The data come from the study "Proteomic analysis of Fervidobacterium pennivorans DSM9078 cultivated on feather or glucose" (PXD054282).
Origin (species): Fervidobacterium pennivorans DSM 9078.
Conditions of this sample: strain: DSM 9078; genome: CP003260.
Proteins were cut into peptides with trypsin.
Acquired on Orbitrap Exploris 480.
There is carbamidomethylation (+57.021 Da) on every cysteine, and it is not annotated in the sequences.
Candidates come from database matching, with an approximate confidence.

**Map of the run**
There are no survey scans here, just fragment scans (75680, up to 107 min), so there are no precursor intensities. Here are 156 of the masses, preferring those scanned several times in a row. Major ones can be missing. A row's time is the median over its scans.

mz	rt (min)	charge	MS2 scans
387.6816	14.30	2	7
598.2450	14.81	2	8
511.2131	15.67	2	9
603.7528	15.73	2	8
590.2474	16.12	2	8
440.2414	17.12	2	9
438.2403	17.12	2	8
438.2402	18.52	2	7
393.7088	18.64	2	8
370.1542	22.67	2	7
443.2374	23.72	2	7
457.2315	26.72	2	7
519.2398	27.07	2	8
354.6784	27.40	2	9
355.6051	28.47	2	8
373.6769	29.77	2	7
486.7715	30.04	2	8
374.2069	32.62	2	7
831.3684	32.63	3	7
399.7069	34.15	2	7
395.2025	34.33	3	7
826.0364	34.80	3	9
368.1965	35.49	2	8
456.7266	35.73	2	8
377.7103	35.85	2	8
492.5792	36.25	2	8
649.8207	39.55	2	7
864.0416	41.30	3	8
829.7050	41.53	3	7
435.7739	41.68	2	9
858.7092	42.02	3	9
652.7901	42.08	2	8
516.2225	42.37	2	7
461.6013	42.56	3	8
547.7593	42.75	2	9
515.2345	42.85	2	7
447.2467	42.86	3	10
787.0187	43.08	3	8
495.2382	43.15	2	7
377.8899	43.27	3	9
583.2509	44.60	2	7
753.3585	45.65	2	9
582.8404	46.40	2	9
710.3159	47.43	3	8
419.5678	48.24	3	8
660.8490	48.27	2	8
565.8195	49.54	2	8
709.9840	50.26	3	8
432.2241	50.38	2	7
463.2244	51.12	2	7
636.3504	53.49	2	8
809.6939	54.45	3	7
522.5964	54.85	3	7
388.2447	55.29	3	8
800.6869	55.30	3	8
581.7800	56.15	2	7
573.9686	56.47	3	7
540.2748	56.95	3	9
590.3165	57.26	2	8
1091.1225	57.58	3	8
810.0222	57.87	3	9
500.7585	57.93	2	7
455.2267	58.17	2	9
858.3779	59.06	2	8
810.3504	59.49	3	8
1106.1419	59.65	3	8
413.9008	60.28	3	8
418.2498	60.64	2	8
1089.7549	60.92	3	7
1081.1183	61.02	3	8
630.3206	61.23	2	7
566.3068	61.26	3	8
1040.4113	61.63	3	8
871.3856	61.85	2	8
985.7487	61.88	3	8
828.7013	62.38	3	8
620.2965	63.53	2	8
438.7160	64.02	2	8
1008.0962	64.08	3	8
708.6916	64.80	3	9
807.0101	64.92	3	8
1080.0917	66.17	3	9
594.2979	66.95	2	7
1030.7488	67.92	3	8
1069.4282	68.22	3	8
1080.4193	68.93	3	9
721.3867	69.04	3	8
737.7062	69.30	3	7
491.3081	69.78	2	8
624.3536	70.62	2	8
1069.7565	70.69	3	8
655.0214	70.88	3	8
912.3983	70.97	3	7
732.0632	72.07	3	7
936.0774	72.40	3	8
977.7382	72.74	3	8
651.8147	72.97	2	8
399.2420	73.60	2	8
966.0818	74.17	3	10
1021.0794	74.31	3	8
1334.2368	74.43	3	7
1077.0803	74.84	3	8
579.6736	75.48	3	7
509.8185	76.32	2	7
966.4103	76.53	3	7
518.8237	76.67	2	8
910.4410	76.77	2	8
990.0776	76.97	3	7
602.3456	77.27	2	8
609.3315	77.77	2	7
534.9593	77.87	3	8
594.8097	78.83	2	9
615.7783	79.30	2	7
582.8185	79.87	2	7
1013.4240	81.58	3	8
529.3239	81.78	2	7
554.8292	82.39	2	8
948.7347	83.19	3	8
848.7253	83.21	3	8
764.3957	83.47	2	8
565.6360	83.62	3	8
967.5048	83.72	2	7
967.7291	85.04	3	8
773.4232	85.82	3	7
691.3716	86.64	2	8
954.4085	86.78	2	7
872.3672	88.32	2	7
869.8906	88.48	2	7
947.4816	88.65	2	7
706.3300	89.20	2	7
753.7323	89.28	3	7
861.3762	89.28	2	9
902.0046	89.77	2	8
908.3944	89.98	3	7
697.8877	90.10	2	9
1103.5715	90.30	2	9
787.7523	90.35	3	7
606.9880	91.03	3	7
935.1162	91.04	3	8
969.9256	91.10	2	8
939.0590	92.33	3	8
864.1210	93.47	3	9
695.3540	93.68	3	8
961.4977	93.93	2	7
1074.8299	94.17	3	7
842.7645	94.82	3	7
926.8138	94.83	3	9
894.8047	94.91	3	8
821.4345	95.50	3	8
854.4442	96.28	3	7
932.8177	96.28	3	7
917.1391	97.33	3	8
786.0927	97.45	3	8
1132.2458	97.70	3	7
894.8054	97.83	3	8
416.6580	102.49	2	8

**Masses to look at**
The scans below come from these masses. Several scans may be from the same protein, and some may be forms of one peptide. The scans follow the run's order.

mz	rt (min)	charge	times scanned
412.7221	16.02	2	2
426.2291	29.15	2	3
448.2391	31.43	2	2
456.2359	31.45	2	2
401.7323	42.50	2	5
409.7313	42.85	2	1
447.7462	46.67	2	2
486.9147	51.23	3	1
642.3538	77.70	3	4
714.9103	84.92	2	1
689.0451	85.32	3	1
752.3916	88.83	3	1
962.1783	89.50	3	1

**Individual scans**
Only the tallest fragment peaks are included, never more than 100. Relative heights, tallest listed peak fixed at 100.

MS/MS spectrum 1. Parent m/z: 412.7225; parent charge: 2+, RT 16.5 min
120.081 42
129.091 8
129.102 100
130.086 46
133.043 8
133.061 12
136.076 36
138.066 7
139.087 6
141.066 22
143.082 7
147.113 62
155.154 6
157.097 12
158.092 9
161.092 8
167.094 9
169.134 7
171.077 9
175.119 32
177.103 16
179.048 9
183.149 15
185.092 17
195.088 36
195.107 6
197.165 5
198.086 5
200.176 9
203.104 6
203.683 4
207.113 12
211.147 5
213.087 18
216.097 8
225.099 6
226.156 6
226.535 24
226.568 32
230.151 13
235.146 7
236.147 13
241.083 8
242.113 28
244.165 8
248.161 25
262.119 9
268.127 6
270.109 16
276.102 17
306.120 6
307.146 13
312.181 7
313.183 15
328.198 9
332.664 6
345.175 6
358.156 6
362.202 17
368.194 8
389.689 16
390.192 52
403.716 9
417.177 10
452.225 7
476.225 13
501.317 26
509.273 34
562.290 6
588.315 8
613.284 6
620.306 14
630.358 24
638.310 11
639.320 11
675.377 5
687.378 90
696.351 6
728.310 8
Call: HGENVLR [fairly high, 95%]
Annotation:
175.119  y1 +R
501.317  y4 +NVL
630.358  y5 +E
687.378  y6 +G
195.088  b2 +HG
158.092  y1-NH3
306.120  b3-H2O
167.094  a2
403.716  parent-H2O++

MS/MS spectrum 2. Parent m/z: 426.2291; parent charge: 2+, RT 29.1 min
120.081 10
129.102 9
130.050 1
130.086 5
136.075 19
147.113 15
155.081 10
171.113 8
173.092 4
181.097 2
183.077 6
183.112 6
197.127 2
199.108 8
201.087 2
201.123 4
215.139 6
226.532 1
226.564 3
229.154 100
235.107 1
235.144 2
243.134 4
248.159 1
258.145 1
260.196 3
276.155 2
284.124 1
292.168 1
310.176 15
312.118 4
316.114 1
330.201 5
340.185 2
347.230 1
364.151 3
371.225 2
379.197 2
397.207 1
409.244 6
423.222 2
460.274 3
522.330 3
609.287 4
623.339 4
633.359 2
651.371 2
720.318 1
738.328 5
Call: EAELVYK [high, 99%]
Annotation:
147.113  y1 +K
310.176  y2 +Y
409.244  y3 +V
522.330  y4 +L
651.371  y5 +E
201.087  b2 +EA
129.102  y1-H2O
130.086  y1-NH3
292.168  y2-H2O
633.359  y5-H2O
183.077  b2-H2O
312.118  b3-H2O
173.092  a2
136.075  Imm-Y

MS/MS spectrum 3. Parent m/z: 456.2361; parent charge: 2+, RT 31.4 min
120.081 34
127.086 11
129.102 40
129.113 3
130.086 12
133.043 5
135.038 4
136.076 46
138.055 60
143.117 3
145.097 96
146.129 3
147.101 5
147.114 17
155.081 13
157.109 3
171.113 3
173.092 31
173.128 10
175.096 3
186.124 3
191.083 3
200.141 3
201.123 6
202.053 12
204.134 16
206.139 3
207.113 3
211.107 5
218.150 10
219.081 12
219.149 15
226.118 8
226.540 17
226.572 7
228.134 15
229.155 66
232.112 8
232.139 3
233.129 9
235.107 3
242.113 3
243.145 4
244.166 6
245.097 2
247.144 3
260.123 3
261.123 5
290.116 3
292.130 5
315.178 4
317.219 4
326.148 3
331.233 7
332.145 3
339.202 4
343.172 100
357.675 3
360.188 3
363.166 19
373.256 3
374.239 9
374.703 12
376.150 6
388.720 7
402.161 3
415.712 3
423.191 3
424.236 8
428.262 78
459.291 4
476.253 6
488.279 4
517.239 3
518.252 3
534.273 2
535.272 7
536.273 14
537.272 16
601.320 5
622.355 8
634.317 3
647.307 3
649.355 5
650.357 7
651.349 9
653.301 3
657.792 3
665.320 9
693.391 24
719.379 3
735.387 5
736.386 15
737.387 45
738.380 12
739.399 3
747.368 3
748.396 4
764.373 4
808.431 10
Call: AM[Oxidation]AYQIAK [fairly high, 90%]
Annotation:
147.114  y1 +K
218.150  y2 +A
331.233  y3 +I
459.291  y4 +Q
622.355  y5 +Y
693.391  y6 +A
219.081  b2 +AM[Oxidation]
290.116  b3 +A
129.102  y1-H2O
130.086  y1-NH3
201.123  y2-NH3
155.081  b2-CH4SO
226.118  b3-CH4SO
517.239  b5-CH4SO
191.083  a2
424.236  parent-CH4SO++
136.076  Imm-Y

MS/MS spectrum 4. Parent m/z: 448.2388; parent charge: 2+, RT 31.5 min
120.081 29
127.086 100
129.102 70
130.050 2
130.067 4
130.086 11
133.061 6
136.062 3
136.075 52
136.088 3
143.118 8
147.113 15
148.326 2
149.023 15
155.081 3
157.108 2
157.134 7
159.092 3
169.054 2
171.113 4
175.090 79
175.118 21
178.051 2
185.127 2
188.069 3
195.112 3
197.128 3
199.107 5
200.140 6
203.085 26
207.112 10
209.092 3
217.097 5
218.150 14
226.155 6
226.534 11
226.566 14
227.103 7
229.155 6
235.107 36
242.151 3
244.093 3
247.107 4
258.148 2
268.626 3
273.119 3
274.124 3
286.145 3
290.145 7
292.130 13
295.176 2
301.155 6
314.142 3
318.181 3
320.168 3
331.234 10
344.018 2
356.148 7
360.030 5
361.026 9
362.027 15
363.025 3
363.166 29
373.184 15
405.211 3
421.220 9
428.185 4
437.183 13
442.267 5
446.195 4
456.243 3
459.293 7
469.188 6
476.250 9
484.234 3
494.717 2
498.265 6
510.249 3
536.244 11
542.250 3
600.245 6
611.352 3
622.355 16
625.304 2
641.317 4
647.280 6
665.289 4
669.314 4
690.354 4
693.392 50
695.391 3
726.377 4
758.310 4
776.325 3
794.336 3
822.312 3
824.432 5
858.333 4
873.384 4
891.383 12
Against scan 3, this peptide measures about 15.99 Da lighter. Shared peaks include scan 3's y1, y2, y3, y4, y5 and y6. Shifted by that mass: scan 3's b2 to 203.085, b3 to 274.124.
Call: AMAYQIAK [high, 99%]
Annotation:
147.113  y1 +K
218.150  y2 +A
331.234  y3 +I
459.293  y4 +Q
622.355  y5 +Y
693.392  y6 +A
824.432  y7 +M
203.085  b2 +AM
274.124  b3 +A
437.183  b4 +Y
129.102  y1-H2O
130.086  y1-NH3
200.140  y2-H2O
442.267  y4-NH3
175.090  a2
363.166  int. AYQ
405.211  int. YQI
476.250  int. AYQI
136.075  Imm-Y

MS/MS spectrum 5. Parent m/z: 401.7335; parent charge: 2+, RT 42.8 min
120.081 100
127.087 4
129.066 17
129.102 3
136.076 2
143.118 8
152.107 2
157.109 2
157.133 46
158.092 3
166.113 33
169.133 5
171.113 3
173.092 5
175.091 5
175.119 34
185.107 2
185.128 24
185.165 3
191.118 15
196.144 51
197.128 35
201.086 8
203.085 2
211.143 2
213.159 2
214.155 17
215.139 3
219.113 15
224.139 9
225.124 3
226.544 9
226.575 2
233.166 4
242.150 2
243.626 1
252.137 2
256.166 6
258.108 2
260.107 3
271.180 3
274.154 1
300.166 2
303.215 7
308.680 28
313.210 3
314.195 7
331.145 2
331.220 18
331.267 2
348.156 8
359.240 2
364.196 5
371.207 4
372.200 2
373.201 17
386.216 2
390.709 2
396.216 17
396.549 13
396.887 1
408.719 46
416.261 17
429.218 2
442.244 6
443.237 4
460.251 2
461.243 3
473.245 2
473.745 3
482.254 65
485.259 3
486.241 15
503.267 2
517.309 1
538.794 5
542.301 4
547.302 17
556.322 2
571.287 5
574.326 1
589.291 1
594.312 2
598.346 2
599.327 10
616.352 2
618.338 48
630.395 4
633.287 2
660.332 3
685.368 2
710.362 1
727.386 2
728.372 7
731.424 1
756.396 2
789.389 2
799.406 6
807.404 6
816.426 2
Call: ALAMGALR [high, 99%]
Annotation:
175.119  y1 +R
359.240  y3 +AL
416.261  y4 +G
547.302  y5 +M
274.154  y5++
618.338  y6 +A
731.424  y7 +L
185.128  b2 +AL
256.166  b3 +A
157.109  y1-H2O
158.092  y1-NH3
157.133  a2
242.150  int. GAL
260.107  int. AMG
331.145  int. AMGA

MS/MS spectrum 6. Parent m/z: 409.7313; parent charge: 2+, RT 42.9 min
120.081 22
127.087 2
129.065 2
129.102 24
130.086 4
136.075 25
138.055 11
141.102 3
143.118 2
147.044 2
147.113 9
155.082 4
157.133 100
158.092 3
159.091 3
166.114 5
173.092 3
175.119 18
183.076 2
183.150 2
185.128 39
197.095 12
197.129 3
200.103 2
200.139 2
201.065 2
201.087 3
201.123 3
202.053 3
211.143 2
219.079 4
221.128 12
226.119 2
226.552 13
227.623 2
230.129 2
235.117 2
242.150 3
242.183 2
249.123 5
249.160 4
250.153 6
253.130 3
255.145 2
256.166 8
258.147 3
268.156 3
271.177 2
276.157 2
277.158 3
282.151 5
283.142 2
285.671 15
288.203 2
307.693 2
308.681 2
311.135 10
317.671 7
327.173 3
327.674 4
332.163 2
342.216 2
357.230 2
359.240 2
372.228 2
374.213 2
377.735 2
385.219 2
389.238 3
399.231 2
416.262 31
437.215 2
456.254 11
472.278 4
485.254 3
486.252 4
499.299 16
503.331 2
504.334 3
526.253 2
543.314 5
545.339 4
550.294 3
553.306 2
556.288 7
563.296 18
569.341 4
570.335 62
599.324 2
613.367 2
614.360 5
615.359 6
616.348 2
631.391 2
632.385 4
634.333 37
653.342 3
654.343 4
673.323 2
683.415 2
Compared with scan 5, the neutral mass is about 16.00 Da heavier. Shared peaks include scan 5's b2, b3, y1, y3 and y4. Moved by the same mass, divided by the ion's charge: scan 5's y5 to 563.296, y5++ to 282.151, y6 to 634.333.
Call: ALAM[Oxidation]GALR [high, 99%]
Annotation:
175.119  y1 +R
288.203  y2 +L
359.240  y3 +A
416.262  y4 +G
563.296  y5 +M[Oxidation]
282.151  y5++
634.333  y6 +A
317.671  y6++
374.213  y7++ +L
185.128  b2 +AL
256.166  b3 +A
158.092  y1-NH3
271.177  y2-NH3
342.216  y3-NH3
399.231  y4-NH3
499.299  y5-CH4SO
250.153  y5-CH4SO++
570.335  y6-CH4SO
285.671  y6-CH4SO++
683.415  y7-CH4SO
157.133  a2
377.735  parent-CH4SO++
242.150  int. GAL
332.163  int. LAM[Oxidation]

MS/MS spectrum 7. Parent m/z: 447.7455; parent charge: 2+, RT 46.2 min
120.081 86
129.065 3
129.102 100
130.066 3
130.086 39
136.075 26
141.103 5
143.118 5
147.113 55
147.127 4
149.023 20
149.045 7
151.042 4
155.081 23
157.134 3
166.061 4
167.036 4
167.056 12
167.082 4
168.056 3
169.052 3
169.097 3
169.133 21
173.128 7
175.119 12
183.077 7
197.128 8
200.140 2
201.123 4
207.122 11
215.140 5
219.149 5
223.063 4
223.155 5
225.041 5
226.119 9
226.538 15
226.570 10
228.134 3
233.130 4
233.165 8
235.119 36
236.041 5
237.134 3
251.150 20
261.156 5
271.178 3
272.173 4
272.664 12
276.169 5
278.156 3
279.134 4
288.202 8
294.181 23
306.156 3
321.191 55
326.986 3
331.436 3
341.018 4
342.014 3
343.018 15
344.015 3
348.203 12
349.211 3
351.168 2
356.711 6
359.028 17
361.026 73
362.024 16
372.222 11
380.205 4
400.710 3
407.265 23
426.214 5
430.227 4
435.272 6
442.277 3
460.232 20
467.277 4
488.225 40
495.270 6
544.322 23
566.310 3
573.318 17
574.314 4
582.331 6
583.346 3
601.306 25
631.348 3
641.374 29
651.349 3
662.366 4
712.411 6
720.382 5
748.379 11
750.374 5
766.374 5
Call: unknown

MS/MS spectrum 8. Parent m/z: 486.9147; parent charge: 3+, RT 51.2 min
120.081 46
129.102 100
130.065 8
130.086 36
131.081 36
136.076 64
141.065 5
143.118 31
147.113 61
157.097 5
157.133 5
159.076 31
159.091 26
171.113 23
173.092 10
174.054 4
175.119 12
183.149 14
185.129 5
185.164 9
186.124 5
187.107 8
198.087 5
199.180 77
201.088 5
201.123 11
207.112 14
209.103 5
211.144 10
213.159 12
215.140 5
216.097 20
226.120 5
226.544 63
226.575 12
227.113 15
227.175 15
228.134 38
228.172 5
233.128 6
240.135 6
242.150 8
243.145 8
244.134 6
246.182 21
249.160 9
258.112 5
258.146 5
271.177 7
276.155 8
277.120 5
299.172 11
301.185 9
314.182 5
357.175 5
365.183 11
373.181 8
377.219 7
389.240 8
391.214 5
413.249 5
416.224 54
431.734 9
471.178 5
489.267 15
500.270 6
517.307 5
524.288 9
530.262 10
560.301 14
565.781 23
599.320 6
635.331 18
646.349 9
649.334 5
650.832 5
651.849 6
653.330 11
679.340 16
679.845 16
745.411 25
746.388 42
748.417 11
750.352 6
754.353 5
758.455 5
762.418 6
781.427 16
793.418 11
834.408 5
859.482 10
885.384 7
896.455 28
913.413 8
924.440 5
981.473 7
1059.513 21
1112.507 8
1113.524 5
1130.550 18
Call: TGGLAYDKEFMVK [high, 99%]
Annotation:
147.113  y1 +K
246.182  y2 +V
377.219  y3 +M
524.288  y4 +F
653.330  y5 +E
781.427  y6 +K
391.214  y6++
896.455  y7 +D
1059.513  y8 +Y
530.262  y8++
1130.550  y9 +A
565.781  y9++
650.832  y11++ +GL
679.340  y12++ +G
159.076  b2 +TG
216.097  b3 +G
129.102  y1-H2O
130.086  y1-NH3
228.172  y2-H2O
1113.524  y9-NH3
141.065  b2-H2O
198.087  b3-H2O
131.081  a2
228.134  int. GGL
242.150  int. GLA
299.172  int. GGLA
120.081  Imm-F
136.076  Imm-Y
679.845  y12++ isotope

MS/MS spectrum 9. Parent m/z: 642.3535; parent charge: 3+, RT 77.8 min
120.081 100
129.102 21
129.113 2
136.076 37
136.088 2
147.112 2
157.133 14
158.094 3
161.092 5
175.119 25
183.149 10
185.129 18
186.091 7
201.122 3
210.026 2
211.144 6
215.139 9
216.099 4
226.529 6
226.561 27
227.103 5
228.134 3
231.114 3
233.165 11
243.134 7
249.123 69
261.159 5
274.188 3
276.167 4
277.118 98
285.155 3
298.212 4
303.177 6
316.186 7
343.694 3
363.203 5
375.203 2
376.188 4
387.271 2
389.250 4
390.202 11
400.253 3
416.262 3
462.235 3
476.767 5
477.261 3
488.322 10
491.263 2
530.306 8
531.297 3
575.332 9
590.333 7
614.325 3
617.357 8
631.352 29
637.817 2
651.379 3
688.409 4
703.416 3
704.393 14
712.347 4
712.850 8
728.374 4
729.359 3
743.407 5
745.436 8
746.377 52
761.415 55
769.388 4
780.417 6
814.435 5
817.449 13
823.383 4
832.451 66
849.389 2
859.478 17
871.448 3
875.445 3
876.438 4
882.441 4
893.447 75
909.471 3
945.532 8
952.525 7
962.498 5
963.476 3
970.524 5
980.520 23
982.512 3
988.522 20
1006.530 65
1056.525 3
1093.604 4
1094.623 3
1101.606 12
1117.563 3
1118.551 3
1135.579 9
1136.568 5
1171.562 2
Call: no reliable match

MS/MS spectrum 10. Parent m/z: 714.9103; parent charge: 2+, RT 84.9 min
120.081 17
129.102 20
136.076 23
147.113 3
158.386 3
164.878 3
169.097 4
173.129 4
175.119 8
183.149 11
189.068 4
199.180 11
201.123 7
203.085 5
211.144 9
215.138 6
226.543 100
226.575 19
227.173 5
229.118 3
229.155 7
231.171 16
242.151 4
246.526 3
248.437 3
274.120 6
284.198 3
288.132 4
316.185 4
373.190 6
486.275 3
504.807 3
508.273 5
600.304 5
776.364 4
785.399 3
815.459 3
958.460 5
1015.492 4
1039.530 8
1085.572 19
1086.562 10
Call: MAAVLKGEVDAIVL [fairly high, 90%]
Annotation:
231.171  y2 +VL
815.459  y8
203.085  b2 +MA
274.120  b3 +A
373.190  b4 +V
486.275  b5 +L
1085.572  b11

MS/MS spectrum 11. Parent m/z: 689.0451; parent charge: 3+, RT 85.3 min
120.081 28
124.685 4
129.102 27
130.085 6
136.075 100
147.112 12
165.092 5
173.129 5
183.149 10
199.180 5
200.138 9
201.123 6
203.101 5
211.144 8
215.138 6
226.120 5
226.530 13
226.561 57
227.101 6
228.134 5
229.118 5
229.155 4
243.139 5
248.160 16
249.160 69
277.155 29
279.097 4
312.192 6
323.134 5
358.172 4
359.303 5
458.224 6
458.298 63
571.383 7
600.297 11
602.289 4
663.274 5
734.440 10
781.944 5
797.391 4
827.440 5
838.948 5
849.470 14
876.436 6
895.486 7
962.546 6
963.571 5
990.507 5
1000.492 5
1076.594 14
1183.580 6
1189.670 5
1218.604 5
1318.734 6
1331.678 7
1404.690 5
Call: IYLDNKELNLDYLPLTK [high, 99%]
Annotation:
147.112  y1 +K
248.160  y2 +T
458.298  y4 +PL
571.383  y5 +L
734.440  y6 +Y
849.470  y7 +D
962.546  y8 +L
1076.594  y9 +N
1189.670  y10 +L
1318.734  y11 +E
277.155  b2 +IY
876.436  b7
1331.678  b11
129.102  y1-H2O
130.085  y1-NH3
602.289  b5-NH3
249.160  a2
183.149  int. LP-CO
200.138  int. LN-CO
201.123  int. LD-CO
211.144  int. LP
215.138  int. LT
228.134  int. LN
229.118  int. LD
279.097  int. DY
312.192  int. PLT
358.172  int. DNK
136.075  Imm-Y

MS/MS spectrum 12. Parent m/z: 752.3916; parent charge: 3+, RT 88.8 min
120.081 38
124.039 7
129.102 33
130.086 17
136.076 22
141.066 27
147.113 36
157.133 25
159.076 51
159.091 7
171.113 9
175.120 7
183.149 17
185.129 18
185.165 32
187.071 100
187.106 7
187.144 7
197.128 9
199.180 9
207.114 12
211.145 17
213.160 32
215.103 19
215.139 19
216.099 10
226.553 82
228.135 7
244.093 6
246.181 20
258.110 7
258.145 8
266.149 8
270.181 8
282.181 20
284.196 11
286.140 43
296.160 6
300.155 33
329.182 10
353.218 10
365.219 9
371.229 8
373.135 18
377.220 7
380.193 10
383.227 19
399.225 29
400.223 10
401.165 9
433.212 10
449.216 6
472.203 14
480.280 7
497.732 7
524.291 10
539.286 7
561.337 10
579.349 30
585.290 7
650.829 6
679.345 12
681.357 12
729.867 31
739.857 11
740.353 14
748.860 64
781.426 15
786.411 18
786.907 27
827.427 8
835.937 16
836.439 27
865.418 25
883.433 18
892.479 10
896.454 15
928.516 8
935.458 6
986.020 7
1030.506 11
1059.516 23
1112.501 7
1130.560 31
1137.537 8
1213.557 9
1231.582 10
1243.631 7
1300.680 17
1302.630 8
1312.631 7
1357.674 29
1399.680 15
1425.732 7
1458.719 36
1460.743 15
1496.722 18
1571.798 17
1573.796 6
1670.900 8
Relative to scan 8, the neutral mass is about 796.43 Da heavier. Recurring here: that scan's y3, y4, y6, y7, y8, y9, y11++ and y12++.
Call: GEVDAIVLTGGLAYDKEFMVK [high, 99%]
Annotation:
147.113  y1 +K
246.181  y2 +V
377.220  y3 +M
524.291  y4 +F
781.426  y6 +KE
896.454  y7 +D
1059.516  y8 +Y
1130.560  y9 +A
1243.631  y10 +L
1300.680  y11 +G
650.829  y11++
1357.674  y12 +G
679.345  y12++
1458.719  y13 +T
729.867  y13++
1571.798  y14 +L
786.411  y14++
1670.900  y15 +V
835.937  y15++
892.479  y16++ +I
187.071  b2 +GE
286.140  b3 +V
401.165  b4 +D
472.203  b5 +A
585.290  b6 +I
129.102  y1-H2O
130.086  y1-NH3
827.427  y15-NH3++
159.076  a2
258.145  a3
216.099  int. TGG
228.135  int. GGL
284.196  int. AIV
300.155  int. DAI
329.182  int. LTGG
371.229  int. VLTG
399.225  int. VDAI
120.081  Imm-F
136.076  Imm-Y
786.907  y14++ isotope
836.439  y15++ isotope

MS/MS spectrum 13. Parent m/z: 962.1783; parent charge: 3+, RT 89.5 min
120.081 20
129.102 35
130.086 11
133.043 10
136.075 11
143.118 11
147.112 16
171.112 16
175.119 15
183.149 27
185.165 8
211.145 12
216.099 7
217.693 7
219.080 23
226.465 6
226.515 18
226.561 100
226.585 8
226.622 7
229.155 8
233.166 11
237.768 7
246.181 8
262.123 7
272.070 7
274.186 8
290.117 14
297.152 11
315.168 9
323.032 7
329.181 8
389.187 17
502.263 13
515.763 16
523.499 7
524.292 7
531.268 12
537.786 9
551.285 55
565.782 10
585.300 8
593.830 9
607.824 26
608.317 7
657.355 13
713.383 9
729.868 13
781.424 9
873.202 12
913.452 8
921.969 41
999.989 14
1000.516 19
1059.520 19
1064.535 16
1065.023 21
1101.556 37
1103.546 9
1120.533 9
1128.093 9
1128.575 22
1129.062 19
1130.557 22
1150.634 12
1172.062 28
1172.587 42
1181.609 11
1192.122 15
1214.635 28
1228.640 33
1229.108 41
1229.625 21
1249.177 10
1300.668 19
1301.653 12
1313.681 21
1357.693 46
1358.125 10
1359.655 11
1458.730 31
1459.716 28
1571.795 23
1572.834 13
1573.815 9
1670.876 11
Against scan 12, the neutral mass is about 629.36 Da heavier. Recurring here: that scan's y8, y9, y11, y12, y13, y13++, y14 and y15. Shifted by that mass: that scan's b5 to 1101.556 (b11 here), b6 to 1214.635 (b12 here).
Call: M[Oxidation]AAVLKGEVDAIVLTGGLAYDKEFMVK [high, 99%]
Annotation:
147.112  y1 +K
246.181  y2 +V
524.292  y4 +FM
781.424  y6 +KE
1059.520  y8 +YD
1130.557  y9 +A
565.782  y9++
1300.668  y11 +GL
1357.693  y12 +G
1458.730  y13 +T
729.868  y13++
1571.795  y14 +L
1670.876  y15 +V
1128.093  y21++
1192.122  y22++ +K
219.080  b2 +M[Oxidation]A
290.117  b3 +A
389.187  b4 +V
502.263  b5 +L
515.763  b10++
1101.556  b11 +A
551.285  b11++
1214.635  b12 +I
607.824  b12++
657.355  b13++ +V
129.102  y1-H2O
130.086  y1-NH3
229.155  y2-NH3
1172.587  b23-NH3++
262.123  a3
143.118  int. AV-CO
171.112  int. AV
216.099  int. TGG
315.168  int. KGE
329.181  int. LTGG
120.081  Imm-F
136.075  Imm-Y

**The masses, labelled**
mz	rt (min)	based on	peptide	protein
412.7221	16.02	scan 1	HGENVLR	a variant or close relative of Trehalose/maltose hydrolase or phosphorylase (H9UDR3)
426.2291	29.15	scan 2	EAELVYK	buk
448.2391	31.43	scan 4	AMAYQIAK	buk
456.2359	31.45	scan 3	AM[Oxidation]AYQIAK	buk
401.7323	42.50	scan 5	ALAMGALR	buk
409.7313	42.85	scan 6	ALAM[Oxidation]GALR	buk
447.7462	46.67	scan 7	no label	-
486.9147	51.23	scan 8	TGGLAYDKEFMVK	buk
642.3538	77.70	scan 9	no label	-
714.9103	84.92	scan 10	MAAVLKGEVDAIVL	buk
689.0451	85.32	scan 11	IYLDNKELNLDYLPLTK	Trehalose/maltose hydrolase or phosphorylase (H9UDR3)
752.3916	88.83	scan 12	GEVDAIVLTGGLAYDKEFMVK	buk
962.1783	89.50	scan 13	M[Oxidation]AAVLKGEVDAIVLTGGLAYDKEFMVK	buk

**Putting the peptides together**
- Scans 1 and 11: 2 peptides of Trehalose/maltose hydrolase or phosphorylase (Ferpe_1597, H9UDR3) or of its close relatives.
- Scans 2, 3, 4, 5, 6, 8, 10, 12 and 13: 7 peptides of Probable butyrate kinase (buk, H9UAE4). These scans cover residues 268-282, 287-313 and 336-343 of its 361 residues.